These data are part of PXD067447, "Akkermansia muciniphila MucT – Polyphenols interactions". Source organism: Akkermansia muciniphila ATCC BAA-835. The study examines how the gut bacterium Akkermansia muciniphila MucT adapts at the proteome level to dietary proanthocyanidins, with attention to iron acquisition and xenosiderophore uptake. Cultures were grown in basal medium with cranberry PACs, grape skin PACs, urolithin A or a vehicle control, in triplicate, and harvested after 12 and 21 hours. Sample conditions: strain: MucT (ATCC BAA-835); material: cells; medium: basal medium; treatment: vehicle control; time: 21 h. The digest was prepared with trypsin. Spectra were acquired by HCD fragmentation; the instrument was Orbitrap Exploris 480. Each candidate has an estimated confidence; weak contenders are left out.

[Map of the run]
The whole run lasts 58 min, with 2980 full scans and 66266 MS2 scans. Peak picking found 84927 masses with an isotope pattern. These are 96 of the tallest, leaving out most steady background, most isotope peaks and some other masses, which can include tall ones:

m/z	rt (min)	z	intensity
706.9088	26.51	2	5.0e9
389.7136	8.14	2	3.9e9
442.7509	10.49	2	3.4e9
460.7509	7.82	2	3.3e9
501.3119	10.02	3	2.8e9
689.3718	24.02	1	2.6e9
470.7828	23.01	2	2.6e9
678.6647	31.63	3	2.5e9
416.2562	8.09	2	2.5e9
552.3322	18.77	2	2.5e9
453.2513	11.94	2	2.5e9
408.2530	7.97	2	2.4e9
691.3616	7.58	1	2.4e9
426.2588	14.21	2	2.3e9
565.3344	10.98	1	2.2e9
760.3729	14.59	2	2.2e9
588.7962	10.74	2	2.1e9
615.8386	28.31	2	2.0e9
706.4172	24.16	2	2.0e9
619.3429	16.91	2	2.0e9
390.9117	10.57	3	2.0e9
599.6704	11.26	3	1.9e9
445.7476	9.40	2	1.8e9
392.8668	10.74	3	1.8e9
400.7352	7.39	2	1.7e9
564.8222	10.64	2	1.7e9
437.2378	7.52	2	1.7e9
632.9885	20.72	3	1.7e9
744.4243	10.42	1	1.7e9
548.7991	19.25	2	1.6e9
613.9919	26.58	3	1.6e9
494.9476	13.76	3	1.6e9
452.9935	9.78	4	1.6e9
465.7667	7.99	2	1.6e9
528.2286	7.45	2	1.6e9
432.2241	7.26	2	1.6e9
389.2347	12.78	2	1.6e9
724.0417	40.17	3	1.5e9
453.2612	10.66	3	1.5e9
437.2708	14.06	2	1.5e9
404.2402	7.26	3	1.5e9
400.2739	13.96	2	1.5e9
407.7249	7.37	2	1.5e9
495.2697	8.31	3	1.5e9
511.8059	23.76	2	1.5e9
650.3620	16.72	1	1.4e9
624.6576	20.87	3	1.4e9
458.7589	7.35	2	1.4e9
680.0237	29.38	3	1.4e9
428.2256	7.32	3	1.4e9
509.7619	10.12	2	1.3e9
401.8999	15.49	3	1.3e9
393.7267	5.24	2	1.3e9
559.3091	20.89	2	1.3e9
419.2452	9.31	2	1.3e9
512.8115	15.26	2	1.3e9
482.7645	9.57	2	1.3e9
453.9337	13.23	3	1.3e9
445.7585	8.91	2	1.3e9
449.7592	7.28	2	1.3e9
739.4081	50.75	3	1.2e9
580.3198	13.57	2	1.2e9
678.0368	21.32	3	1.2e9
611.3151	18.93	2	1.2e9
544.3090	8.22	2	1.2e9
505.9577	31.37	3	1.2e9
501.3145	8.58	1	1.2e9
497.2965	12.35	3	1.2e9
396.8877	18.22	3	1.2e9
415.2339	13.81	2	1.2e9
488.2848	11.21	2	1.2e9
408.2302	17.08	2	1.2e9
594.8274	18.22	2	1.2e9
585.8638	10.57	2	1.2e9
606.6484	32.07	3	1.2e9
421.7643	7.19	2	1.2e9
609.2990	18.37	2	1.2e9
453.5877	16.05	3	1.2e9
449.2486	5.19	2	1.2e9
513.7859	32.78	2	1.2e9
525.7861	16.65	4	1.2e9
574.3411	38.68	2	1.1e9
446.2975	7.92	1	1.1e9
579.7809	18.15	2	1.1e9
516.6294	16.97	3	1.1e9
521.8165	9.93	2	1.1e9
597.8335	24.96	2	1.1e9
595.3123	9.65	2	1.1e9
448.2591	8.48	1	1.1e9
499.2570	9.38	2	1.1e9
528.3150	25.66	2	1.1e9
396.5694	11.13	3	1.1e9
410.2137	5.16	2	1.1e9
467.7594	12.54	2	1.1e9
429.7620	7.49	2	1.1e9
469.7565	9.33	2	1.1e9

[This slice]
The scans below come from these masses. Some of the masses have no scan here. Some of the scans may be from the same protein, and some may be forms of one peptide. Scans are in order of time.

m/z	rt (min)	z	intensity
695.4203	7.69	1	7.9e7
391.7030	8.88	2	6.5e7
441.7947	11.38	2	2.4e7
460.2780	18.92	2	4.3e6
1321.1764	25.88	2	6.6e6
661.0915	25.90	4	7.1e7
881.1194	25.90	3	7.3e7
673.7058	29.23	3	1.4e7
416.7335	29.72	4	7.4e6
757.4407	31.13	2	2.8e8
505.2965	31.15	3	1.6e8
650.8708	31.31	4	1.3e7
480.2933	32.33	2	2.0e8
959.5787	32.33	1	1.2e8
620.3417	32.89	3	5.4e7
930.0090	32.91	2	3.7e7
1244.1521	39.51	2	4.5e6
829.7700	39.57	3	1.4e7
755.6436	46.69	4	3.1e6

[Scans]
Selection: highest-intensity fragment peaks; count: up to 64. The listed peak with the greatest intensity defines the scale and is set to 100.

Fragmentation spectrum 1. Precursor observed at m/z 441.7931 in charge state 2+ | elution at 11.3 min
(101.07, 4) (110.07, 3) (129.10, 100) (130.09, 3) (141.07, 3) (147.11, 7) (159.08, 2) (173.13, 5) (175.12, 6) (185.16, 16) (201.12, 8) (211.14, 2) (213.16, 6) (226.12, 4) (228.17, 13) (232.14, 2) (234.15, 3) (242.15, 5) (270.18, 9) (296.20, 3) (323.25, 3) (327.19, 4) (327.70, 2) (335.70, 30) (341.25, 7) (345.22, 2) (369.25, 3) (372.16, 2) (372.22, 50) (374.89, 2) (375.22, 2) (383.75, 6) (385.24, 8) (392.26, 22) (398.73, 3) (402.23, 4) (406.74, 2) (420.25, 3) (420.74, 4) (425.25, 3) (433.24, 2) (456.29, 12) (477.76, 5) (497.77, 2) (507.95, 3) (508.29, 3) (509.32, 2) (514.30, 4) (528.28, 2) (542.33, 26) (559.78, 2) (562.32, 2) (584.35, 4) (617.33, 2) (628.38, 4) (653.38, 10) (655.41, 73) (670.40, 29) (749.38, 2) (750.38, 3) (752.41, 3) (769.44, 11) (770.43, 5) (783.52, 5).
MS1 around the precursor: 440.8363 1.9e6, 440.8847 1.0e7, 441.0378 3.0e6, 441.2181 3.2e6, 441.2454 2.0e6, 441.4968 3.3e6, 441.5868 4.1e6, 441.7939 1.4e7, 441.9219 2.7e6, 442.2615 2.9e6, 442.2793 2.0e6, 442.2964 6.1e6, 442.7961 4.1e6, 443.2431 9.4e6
First choice: VKLVAPGAK (almost certain, 99%)
Annotated peaks:
| m/z | ion |
|---|---|
| 129.10 | y1-H2O |
| 130.09 | y1-NH3 |
| 147.11 | y1 |
| 201.12 | y2-NH3 |
| 211.14 | b2-NH3 |
| 226.12 | int APG |
| 228.17 | b2 |
| 296.20 | b6-NH3++ |
| 323.25 | b3-H2O |
| 341.25 | b3 |
| 372.22 | y4 |
| 383.75 | y8-NH3++ |
| 392.26 | y8++ |
| 542.33 | y6 |
| 655.41 | y7 |

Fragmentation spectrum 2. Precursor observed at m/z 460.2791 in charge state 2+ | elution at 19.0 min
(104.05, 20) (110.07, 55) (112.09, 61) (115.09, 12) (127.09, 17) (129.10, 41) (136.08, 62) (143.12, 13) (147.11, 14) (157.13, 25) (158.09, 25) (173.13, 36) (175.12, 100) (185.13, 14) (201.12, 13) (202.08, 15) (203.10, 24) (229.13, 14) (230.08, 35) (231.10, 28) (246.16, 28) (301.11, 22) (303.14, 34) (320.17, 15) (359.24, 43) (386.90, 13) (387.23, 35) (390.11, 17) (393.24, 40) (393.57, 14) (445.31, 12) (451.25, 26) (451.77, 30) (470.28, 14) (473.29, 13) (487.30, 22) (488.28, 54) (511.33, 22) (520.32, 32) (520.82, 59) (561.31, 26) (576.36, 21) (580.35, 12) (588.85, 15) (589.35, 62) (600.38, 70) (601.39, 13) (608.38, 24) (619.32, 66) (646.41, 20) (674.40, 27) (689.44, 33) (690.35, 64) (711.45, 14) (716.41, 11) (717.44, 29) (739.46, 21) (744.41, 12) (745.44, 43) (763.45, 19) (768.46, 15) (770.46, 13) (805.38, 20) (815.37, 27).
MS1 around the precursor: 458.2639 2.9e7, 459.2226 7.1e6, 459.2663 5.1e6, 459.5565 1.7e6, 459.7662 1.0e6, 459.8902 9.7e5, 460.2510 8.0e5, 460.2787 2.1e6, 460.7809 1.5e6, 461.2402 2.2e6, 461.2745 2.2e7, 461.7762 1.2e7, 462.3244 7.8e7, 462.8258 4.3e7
First choice: YRLQIAR (almost certain, 99%)
Annotated peaks:
| m/z | ion |
|---|---|
| 112.09 | immonium R-NH3 |
| 136.08 | immonium Y |
| 158.09 | y1-NH3 |
| 175.12 | y1 |
| 229.13 | y2-NH3 |
| 246.16 | y2 |
| 303.14 | b2-NH3 |
| 320.17 | b2 |
| 359.24 | y3 |
| 451.77 | prec-NH3++ |
| 487.30 | y4 |
| 561.31 | b4 |
| 600.38 | y5 |
| 646.41 | a5 |
| 674.40 | b5 |
| 717.44 | a6 |
| 739.46 | y6-NH3 |
| 745.44 | b6 |

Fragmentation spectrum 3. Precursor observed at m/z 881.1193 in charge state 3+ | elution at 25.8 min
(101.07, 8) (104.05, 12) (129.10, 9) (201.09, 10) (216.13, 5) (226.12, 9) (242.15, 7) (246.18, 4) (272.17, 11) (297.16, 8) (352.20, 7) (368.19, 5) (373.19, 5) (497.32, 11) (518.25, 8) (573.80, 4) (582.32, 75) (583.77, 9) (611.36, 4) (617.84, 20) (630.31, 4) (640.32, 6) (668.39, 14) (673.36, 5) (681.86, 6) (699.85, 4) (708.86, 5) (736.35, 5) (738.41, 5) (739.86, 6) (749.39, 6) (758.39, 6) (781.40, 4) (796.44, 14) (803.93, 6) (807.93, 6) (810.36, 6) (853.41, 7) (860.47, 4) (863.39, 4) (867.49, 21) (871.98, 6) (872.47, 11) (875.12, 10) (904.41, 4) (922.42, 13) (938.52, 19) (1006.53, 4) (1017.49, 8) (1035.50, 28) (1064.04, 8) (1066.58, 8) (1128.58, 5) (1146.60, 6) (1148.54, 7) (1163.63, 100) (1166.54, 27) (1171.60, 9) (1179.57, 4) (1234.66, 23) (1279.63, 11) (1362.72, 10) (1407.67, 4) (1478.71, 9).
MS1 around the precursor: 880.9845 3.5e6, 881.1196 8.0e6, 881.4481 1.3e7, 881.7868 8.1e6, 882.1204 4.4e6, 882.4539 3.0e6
First choice: EAVSKDYEIMLQAPQAAQGNPKPR (almost certain, 99%)
Annotated peaks:
| m/z | ion |
|---|---|
| 101.07 | immonium Q |
| 104.05 | immonium M |
| 201.09 | b2 |
| 216.13 | int SK |
| 226.12 | int PQ |
| 242.15 | int LQ |
| 272.17 | y2 |
| 297.16 | int QAP |
| 368.19 | int APQA |
| 373.19 | int MLQ |
| 497.32 | y4 |
| 518.25 | b9++ |
| 573.80 | y11-NH3++ |
| 582.32 | y11++ |
| 583.77 | b10++ |
| 611.36 | y5 |
| 617.84 | y12++ |
| 630.31 | b6 |
| 640.32 | b11++ |
| 668.39 | y6 |
| 673.36 | y13-NH3++ |
| 681.86 | y13++ |
| 738.41 | y14++ |
| 739.86 | b13++ |
| 781.40 | y21+++ |
| 796.44 | y7 |
| 803.93 | y15++ |
| 860.47 | y16++ |
| 867.49 | y8 |
| 875.12 | prec-H2O+++ |
| 904.41 | b8-H2O |
| 922.42 | b8 |
| 938.52 | y9 |
| 1006.53 | y18++ |
| 1017.49 | b9-H2O |
| 1035.50 | b9 |
| 1064.04 | y19++ |
| 1066.58 | y10 |
| 1146.60 | y11-NH3 |
| 1148.54 | b10-H2O |
| 1163.63 | y11 |
| 1166.54 | b10 |
| 1171.60 | y21++ |
| 1234.66 | y12 |
| 1279.63 | b11 |
| 1362.72 | y13 |
| 1407.67 | b12 |
| 1478.71 | b13 |

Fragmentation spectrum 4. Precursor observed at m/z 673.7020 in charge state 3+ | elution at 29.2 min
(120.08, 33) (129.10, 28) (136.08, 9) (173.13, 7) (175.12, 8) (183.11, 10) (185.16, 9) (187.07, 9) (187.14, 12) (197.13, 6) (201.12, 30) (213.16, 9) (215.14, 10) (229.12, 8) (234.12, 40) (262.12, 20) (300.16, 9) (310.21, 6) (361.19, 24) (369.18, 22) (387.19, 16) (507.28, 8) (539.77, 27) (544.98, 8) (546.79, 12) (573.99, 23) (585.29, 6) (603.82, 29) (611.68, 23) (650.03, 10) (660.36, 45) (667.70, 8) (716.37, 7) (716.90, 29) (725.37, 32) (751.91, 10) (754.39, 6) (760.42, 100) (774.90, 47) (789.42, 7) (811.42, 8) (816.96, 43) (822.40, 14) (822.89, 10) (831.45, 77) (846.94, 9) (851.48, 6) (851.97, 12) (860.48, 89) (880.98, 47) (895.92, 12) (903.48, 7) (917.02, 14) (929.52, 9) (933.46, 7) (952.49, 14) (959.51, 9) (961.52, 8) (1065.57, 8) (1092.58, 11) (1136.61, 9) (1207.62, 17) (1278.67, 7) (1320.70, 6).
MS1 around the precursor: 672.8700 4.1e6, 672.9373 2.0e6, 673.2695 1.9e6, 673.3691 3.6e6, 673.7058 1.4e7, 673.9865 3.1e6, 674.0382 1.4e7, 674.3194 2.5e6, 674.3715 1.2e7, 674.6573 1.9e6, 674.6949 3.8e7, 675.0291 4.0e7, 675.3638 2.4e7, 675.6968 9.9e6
First choice: ADISLSLLKGGNLGREGYR (highly likely, 90%)
Annotated peaks:
| m/z | ion |
|---|---|
| 136.08 | immonium Y |
| 175.12 | y1 |
| 187.07 | b2 |
| 300.16 | b3 |
| 369.18 | b4-H2O |
| 387.19 | b4 |
| 539.77 | y10++ |
| 573.99 | y16+++ |
| 603.82 | y11++ |
| 611.68 | y17+++ |
| 650.03 | y18+++ |
| 660.36 | y12++ |
| 667.70 | prec-H2O+++ |
| 716.90 | y13++ |
| 751.91 | y14-NH3++ |
| 760.42 | y14++ |
| 816.96 | y15++ |
| 851.48 | y16-H2O++ |
| 851.97 | y16-NH3++ |
| 860.48 | y16++ |
| 917.02 | y17++ |
Further peaks fit a co-eluting peptide: NFVLVELDYPRGKEQSK/3 at m/z 674.70, with b2 262.12, b3 361.19, y8 929.52, y9 1092.58, y11 1320.70

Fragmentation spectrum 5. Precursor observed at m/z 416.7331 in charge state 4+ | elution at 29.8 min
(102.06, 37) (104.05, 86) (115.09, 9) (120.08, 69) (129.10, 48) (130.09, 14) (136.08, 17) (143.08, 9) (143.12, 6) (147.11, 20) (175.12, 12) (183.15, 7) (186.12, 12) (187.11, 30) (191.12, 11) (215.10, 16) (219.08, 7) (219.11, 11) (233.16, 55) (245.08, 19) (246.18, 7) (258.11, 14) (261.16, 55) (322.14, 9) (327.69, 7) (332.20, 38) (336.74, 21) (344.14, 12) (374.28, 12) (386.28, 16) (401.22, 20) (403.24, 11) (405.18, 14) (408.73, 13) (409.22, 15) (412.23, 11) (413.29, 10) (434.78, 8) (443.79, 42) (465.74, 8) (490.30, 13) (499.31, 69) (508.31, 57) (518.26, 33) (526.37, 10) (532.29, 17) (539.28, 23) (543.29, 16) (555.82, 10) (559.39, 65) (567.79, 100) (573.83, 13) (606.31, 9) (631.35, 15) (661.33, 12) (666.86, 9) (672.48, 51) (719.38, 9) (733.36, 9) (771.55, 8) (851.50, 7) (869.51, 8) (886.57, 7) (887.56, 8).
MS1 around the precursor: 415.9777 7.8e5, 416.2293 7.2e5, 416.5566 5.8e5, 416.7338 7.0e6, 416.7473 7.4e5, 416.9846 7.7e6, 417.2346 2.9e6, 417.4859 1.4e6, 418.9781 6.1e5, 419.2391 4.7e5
First choice: LFAADMEDVLGKKVK (almost certain, 99%)
Annotated peaks:
| m/z | ion |
|---|---|
| 102.06 | immonium E |
| 104.05 | immonium M |
| 115.09 | int AA-CO |
| 120.08 | immonium F |
| 129.10 | y1-H2O |
| 130.09 | y1-NH3 |
| 143.08 | int AA |
| 147.11 | y1 |
| 186.12 | int GK |
| 187.11 | int DV-CO |
| 191.12 | int FA-CO |
| 215.10 | int DV |
| 219.11 | int FA |
| 233.16 | a2 |
| 245.08 | int ED |
| 246.18 | y2 |
| 258.11 | int AAD |
| 261.16 | b2 |
| 332.20 | b3 |
| 336.74 | y6++ |
| 344.14 | int EDV |
| 374.28 | y3 |
| 386.28 | y7++ |
| 403.24 | b4 |
| 405.18 | int FAAD |
| 412.23 | prec-H2O++++ |
| 413.29 | int GKKV |
| 434.78 | y8-H2O++ |
| 443.79 | y8++ |
| 499.31 | y9-H2O++ |
| 508.31 | y9++ |
| 518.26 | b5 |
| 559.39 | y5 |
| 573.83 | y10++ |
| 631.35 | y11++ |
| 666.86 | y12++ |
| 672.48 | y6 |
| 771.55 | y7 |
| 886.57 | y8 |

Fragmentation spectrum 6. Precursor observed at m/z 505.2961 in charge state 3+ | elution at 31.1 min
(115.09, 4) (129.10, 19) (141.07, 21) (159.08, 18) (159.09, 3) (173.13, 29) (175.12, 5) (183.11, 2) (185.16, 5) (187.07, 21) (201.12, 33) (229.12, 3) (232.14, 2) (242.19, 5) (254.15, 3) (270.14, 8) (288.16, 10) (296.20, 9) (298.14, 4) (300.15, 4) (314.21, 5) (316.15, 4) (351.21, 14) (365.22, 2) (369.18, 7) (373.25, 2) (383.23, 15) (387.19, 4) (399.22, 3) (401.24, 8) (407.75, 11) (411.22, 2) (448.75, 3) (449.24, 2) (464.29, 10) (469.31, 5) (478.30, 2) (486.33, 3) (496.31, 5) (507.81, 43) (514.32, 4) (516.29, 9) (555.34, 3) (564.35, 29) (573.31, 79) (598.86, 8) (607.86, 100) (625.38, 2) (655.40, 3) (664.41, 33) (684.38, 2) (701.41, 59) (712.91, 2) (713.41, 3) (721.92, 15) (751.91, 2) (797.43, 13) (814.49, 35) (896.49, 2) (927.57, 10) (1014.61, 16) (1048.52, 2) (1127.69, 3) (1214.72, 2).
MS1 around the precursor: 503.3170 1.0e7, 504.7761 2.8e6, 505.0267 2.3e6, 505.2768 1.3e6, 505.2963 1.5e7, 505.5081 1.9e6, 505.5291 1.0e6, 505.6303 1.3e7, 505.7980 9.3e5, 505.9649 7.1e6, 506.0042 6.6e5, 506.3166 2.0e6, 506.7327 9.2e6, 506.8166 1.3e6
Against scan 4, this peptide measures about 505.22 Da lighter. The peaks in common include that scan's b2, b3, b4 and y1. Moved by the same mass, divided by the ion's charge: that scan's y11++ to 351.21 (y7++ here), y12++ to 407.75 (y8++ here), y13++ to 464.29 (y9++ here), y14++ to 507.81 (y10++ here), y15++ to 564.35 (y11++ here).
First choice: ADISLSLLKGGNLGR (almost certain, 99%)
Annotated peaks:
| m/z | ion |
|---|---|
| 159.08 | a2 |
| 173.13 | int IS-CO |
| 175.12 | y1 |
| 183.11 | int IS-H2O |
| 187.07 | b2 |
| 201.12 | int IS |
| 229.12 | int DI |
| 232.14 | y2 |
| 242.19 | int LK |
| 270.14 | int SLS-H2O |
| 288.16 | int SLS |
| 296.20 | int ISL-H2O |
| 298.14 | int DIS-H2O |
| 300.15 | b3 |
| 314.21 | int ISL |
| 316.15 | int DIS |
| 351.21 | y7++ |
| 369.18 | b4-H2O |
| 387.19 | b4 |
| 401.24 | int ISLS |
| 407.75 | y8++ |
| 464.29 | y9++ |
| 507.81 | y10++ |
| 516.29 | y5 |
| 555.34 | y11-H2O++ |
| 564.35 | y11++ |
| 573.31 | y6 |
| 598.86 | y12-H2O++ |
| 607.86 | y12++ |
| 655.40 | y13-H2O++ |
| 664.41 | y13++ |
| 684.38 | y7-NH3 |
| 701.41 | y7 |
| 712.91 | y14-H2O++ |
| 713.41 | y14-NH3++ |
| 721.92 | y14++ |
| 814.49 | y8 |
| 927.57 | y9 |
| 1014.61 | y10 |
| 1127.69 | y11 |
| 1214.72 | y12 |

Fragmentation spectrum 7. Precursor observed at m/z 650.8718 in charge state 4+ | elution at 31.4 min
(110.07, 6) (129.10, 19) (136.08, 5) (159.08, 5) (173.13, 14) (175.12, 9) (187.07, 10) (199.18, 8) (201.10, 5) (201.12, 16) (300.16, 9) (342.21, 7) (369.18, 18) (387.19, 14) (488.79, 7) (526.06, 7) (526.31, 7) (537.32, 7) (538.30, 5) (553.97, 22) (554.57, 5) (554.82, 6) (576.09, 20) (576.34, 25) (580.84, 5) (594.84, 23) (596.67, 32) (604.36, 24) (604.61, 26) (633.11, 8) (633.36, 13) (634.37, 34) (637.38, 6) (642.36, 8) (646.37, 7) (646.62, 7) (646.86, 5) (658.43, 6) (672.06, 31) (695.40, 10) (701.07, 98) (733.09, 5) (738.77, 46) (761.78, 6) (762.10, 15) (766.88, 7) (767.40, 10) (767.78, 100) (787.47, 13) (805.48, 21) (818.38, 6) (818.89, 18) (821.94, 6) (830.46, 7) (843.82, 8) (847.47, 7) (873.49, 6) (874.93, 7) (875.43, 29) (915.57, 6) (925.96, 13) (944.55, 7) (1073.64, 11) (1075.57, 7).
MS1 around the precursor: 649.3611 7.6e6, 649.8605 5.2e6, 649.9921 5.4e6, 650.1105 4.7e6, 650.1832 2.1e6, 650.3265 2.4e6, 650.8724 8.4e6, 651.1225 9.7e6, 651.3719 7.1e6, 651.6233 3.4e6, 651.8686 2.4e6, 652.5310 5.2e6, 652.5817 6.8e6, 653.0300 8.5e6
Against scan 4, this peptide measures about 581.37 Da heavier. Shared peaks include that scan's b2, b3, b4 and y1. Moved by the same mass, divided by the ion's charge: that scan's y10++ to 830.46 (y15++ here), y16+++ to 767.78 (y21+++ here), y17+++ to 805.48 (y22+++ here), y18+++ to 843.82 (y23+++ here).
First choice: ADISLSLLKGGNLGREGYRLQIAR (highly likely, 90%)
Annotated peaks:
| m/z | ion |
|---|---|
| 136.08 | immonium Y |
| 159.08 | a2 |
| 173.13 | int IS-CO |
| 175.12 | y1 |
| 187.07 | b2 |
| 201.12 | int IS |
| 300.16 | b3 |
| 369.18 | b4-H2O |
| 387.19 | b4 |
| 488.79 | y8++ |
| 553.97 | y15+++ |
| 576.09 | y21++++ |
| 576.34 | y21++++ M+1 |
| 596.67 | y16+++ |
| 604.36 | y22++++ |
| 604.61 | y22++++ M+1 |
| 633.11 | y23++++ |
| 633.36 | b13-NH3++ |
| 634.37 | y17+++ |
| 646.37 | prec-H2O++++ |
| 646.62 | prec-NH3++++ |
| 646.86 | prec-NH3++++ M+1 |
| 672.06 | y18+++ |
| 701.07 | y19+++ |
| 738.77 | y20+++ |
| 767.78 | y21+++ |
| 805.48 | y22+++ |
| 821.94 | y15-NH3++ |
| 830.46 | y15++ |
| 843.82 | y23+++ |

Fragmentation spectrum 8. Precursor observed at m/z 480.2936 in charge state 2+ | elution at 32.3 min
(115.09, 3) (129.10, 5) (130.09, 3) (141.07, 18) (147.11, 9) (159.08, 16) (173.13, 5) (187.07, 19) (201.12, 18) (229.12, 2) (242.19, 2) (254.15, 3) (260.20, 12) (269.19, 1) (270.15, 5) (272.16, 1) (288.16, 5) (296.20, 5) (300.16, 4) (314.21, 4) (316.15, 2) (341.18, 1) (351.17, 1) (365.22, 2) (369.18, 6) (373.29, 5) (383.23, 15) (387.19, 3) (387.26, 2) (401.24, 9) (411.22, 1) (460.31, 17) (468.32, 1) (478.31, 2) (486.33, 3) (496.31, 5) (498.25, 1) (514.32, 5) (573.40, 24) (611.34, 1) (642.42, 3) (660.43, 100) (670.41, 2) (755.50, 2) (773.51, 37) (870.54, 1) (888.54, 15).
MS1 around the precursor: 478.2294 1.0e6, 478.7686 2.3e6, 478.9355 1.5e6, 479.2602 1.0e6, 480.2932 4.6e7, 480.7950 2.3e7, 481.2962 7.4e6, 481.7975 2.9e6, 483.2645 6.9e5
Compared with scan 6, the neutral mass is about 554.29 Da lighter. Shared peaks include that scan's b2, b3 and b4. Shifted by that mass: scan 6's y7 to 147.11 (y1 here), y8 to 260.20 (y2 here), y10 to 460.31 (y4 here), y11 to 573.40 (y5 here), y12 to 660.43 (y6 here).
First choice: ADISLSLLK (almost certain, 99%)
Annotated peaks:
| m/z | ion |
|---|---|
| 129.10 | y1-H2O |
| 130.09 | y1-NH3 |
| 147.11 | y1 |
| 159.08 | a2 |
| 173.13 | int IS-CO |
| 187.07 | b2 |
| 201.12 | int IS |
| 229.12 | int DI |
| 242.19 | y2-H2O |
| 260.20 | y2 |
| 270.15 | int SLS-H2O |
| 272.16 | a3 |
| 288.16 | int SLS |
| 296.20 | int ISL-H2O |
| 300.16 | b3 |
| 314.21 | int ISL |
| 316.15 | int DIS |
| 369.18 | b4-H2O |
| 387.19 | b4 |
| 387.26 | y7++ |
| 401.24 | int ISLS |
| 460.31 | y4 |
| 573.40 | y5 |
| 642.42 | y6-H2O |
| 660.43 | y6 |
| 755.50 | y7-H2O |
| 773.51 | y7 |
| 870.54 | y8-H2O |
| 888.54 | y8 |

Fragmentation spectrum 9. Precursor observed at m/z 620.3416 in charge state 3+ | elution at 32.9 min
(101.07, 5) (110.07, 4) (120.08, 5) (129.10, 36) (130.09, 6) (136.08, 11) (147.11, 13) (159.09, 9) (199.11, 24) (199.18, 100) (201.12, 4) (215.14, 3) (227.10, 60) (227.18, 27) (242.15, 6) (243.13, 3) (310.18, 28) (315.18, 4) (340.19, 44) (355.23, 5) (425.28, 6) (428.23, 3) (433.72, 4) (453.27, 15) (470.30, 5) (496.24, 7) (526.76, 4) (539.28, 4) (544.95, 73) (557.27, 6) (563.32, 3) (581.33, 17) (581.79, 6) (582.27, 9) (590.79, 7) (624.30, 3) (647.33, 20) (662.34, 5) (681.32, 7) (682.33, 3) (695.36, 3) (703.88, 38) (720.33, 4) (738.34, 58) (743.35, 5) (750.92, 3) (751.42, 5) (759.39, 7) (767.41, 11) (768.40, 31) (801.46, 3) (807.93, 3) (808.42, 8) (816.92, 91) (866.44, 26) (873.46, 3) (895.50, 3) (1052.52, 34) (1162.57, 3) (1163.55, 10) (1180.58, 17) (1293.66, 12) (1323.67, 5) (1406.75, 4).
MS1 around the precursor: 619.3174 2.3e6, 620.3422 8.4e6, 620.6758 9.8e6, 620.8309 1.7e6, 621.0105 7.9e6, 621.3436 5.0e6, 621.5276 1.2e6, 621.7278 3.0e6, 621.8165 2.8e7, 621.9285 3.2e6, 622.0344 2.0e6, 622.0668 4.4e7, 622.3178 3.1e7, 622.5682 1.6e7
First choice: IIPEILQWKGGQGEYK (almost certain, 99%)
Annotated peaks:
| m/z | ion |
|---|---|
| 101.07 | immonium Q |
| 129.10 | y1-H2O |
| 130.09 | y1-NH3 |
| 136.08 | immonium Y |
| 147.11 | y1 |
| 159.09 | immonium W |
| 199.11 | int PE-CO |
| 199.18 | a2 |
| 215.14 | int EI-CO |
| 227.10 | int PE |
| 227.18 | b2 |
| 242.15 | int LQ |
| 243.13 | int EI |
| 310.18 | y2 |
| 315.18 | int WK |
| 340.19 | int IPE |
| 355.23 | int ILQ |
| 428.23 | int LQW |
| 433.72 | y8++ |
| 453.27 | b4 |
| 496.24 | y4 |
| 526.76 | y9++ |
| 544.95 | y14+++ |
| 581.33 | int PEILQ |
| 581.79 | y10-H2O++ |
| 590.79 | y10++ |
| 624.30 | y5 |
| 647.33 | y11++ |
| 681.32 | y6 |
| 695.36 | y12-NH3++ |
| 703.88 | y12++ |
| 720.33 | y7-H2O |
| 738.34 | y7 |
| 759.39 | y13-H2O++ |
| 767.41 | int PEILQW |
| 768.40 | y13++ |
| 808.42 | y14-NH3++ |
| 816.92 | y14++ |
| 866.44 | y8 |
| 873.46 | y15++ |
| 1052.52 | y9 |
| 1162.57 | y10-H2O |
| 1163.55 | y10-NH3 |
| 1180.58 | y10 |
| 1293.66 | y11 |
| 1406.75 | y12 |

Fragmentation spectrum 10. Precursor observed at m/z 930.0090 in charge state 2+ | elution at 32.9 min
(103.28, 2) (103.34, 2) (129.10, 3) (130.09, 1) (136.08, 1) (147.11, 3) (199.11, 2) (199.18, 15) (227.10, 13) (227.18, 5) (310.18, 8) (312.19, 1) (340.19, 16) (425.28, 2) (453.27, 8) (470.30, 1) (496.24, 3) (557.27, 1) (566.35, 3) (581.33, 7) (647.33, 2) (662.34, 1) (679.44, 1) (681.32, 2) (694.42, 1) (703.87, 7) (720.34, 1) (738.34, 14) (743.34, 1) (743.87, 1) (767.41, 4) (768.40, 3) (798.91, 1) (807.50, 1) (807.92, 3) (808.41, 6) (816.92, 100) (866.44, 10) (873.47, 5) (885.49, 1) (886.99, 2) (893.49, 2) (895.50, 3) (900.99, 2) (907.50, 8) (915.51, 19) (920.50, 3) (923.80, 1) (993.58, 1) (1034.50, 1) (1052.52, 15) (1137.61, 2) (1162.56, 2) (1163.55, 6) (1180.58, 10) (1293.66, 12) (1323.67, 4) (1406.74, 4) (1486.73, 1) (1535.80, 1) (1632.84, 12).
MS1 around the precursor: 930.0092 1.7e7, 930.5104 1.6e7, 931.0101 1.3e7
The same neutral mass as scan 9, at another charge and at about the same time. Shared peaks include scan 9's y10, y11, y11++, y12, y12++, y13++, y14++ and y15++.
First choice: IIPEILQWKGGQGEYK (almost certain, 99%)
Annotated peaks:
| m/z | ion |
|---|---|
| 129.10 | y1-H2O |
| 130.09 | y1-NH3 |
| 136.08 | immonium Y |
| 147.11 | y1 |
| 199.11 | int PE-CO |
| 199.18 | a2 |
| 227.10 | int PE |
| 227.18 | b2 |
| 310.18 | y2 |
| 340.19 | int IPE |
| 425.28 | a4 |
| 453.27 | b4 |
| 496.24 | y4 |
| 566.35 | b5 |
| 581.33 | int PEILQ |
| 647.33 | y11++ |
| 679.44 | b6 |
| 681.32 | y6 |
| 703.87 | y12++ |
| 720.34 | y7-H2O |
| 738.34 | y7 |
| 767.41 | int PEILQW |
| 768.40 | y13++ |
| 807.50 | b7 |
| 807.92 | y14-H2O++ |
| 808.41 | y14-NH3++ |
| 816.92 | y14++ |
| 866.44 | y8 |
| 873.47 | y15++ |
| 993.58 | b8 |
| 1052.52 | y9 |
| 1162.56 | y10-H2O |
| 1163.55 | y10-NH3 |
| 1180.58 | y10 |
| 1293.66 | y11 |
| 1406.74 | y12 |
| 1535.80 | y13 |
| 1632.84 | y14 |

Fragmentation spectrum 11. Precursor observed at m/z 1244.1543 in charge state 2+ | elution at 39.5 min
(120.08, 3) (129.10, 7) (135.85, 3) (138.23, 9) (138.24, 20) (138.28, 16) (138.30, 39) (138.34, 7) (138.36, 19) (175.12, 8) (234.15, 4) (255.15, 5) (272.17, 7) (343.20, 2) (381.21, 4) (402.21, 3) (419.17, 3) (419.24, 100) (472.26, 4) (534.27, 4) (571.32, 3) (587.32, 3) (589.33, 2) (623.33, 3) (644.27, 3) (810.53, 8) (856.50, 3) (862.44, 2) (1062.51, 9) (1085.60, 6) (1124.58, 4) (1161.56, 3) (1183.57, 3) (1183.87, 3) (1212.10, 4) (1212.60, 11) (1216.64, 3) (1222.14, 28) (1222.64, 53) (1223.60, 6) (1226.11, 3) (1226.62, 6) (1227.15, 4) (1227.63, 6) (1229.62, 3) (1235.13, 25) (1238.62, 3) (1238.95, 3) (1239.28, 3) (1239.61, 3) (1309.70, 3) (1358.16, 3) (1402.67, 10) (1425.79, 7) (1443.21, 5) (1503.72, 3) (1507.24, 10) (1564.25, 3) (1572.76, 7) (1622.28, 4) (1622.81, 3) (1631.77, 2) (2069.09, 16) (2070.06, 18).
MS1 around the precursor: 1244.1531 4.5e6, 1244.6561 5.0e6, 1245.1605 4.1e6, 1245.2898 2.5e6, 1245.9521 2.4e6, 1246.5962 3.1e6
First choice: TLLQMLRQTPGSVPCGTAVDFPR (almost certain, 98%)
Annotated peaks:
| m/z | ion |
|---|---|
| 120.08 | immonium F |
| 175.12 | y1 |
| 255.15 | y2-NH3 |
| 272.17 | y2 |
| 402.21 | y3-NH3 |
| 419.24 | y3 |
| 534.27 | y4 |
| 587.32 | b5 |
| 856.50 | b7 |
| 862.44 | y8 |
| 1062.51 | y10 |
| 1085.60 | b9 |
| 1161.56 | y11 |
| 1235.13 | prec-H2O++ |
| 1309.70 | b12-NH3 |
| 1402.67 | y14 |
| 1425.79 | b13 |
| 1503.72 | y15 |
| 1631.77 | y16 |
| 2069.09 | b20 |

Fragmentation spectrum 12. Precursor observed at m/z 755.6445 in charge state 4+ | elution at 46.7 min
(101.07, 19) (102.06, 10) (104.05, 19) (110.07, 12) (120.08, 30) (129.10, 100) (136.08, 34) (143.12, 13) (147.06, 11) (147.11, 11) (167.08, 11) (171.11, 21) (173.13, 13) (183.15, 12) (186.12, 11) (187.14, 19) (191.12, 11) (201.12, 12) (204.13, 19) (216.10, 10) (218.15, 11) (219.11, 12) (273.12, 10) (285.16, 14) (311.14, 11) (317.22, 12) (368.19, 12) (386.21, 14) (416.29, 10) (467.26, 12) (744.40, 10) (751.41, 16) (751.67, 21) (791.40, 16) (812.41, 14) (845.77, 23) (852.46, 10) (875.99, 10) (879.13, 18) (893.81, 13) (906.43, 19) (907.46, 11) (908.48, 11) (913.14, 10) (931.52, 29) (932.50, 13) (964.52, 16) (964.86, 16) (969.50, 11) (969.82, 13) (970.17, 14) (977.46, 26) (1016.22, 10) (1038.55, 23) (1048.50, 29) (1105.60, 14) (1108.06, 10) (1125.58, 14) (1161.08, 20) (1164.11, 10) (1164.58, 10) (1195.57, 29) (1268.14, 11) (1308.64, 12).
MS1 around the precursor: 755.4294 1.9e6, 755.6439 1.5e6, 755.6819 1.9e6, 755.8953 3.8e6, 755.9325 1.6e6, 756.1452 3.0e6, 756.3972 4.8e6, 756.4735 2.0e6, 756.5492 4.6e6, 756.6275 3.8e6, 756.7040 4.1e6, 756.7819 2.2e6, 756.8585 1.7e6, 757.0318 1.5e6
First choice: LGNTVTIAC[Propionamide]PDKELGKLFAADMEDVLGK (highly likely, 90%)
Annotated peaks:
| m/z | ion |
|---|---|
| 102.06 | immonium E |
| 104.05 | immonium M |
| 120.08 | immonium F |
| 129.10 | y1-H2O |
| 143.12 | a2 |
| 147.11 | y1 |
| 171.11 | b2 |
| 173.13 | int TV-CO |
| 186.12 | y2-H2O |
| 191.12 | int FA-CO |
| 201.12 | int TV |
| 204.13 | y2 |
| 216.10 | int NT |
| 219.11 | int FA |
| 273.12 | int GNT |
| 285.16 | b3 |
| 317.22 | y3 |
| 368.19 | b4-H2O |
| 386.21 | b4 |
| 416.29 | y4 |
| 467.26 | b5-H2O |
| 791.40 | y7 |
| 845.77 | y23+++ |
| 906.43 | y8 |
| 932.50 | y17++ |
| 969.50 | y27+++ |
| 977.46 | y9 |
| 1038.55 | y19++ |
| 1048.50 | y10 |
| 1125.58 | y20++ |
| 1161.08 | y21++ |
| 1195.57 | y11 |
| 1268.14 | y23++ |
| 1308.64 | y12 |

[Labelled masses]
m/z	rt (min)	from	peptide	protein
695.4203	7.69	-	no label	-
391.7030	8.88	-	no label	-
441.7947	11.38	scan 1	VKLVAPGAK	Amuc_2136
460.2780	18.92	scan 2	YRLQIAR	Amuc_2136
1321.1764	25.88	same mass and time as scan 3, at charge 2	EAVSKDYEIMLQAPQAAQGNPKPR	Amuc_2136
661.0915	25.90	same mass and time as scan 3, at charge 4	EAVSKDYEIMLQAPQAAQGNPKPR	Amuc_2136
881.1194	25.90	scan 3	EAVSKDYEIMLQAPQAAQGNPKPR	Amuc_2136
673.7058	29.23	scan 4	ADISLSLLKGGNLGREGYR	Amuc_2136
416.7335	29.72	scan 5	LFAADMEDVLGKKVK	Amuc_2136
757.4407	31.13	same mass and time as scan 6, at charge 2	ADISLSLLKGGNLGR	Amuc_2136
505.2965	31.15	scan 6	ADISLSLLKGGNLGR	Amuc_2136
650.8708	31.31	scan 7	ADISLSLLKGGNLGREGYRLQIAR	Amuc_2136
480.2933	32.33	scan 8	ADISLSLLK	Amuc_2136
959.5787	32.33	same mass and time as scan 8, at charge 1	ADISLSLLK	Amuc_2136
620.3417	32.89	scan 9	IIPEILQWKGGQGEYK	Amuc_2136
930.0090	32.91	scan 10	IIPEILQWKGGQGEYK	Amuc_2136
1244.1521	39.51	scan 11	TLLQMLRQTPGSVPCGTAVDFPR	Amuc_2136
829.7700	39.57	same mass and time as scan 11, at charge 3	TLLQMLRQTPGSVPCGTAVDFPR	Amuc_2136
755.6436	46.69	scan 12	LGNTVTIAC[Propionamide]PDKELGKLFAADMEDVLGK	Amuc_2136

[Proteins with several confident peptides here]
- Scans 1, 2, 3, 4, 5, 6, 7, 8, 9, 10, 11 and 12: 11 peptides of Beta-hexosaminidase Amuc_2136 (Amuc_2136, B2UPR7). These scans cover residues 89-190 and 209-231 of its 756 residues.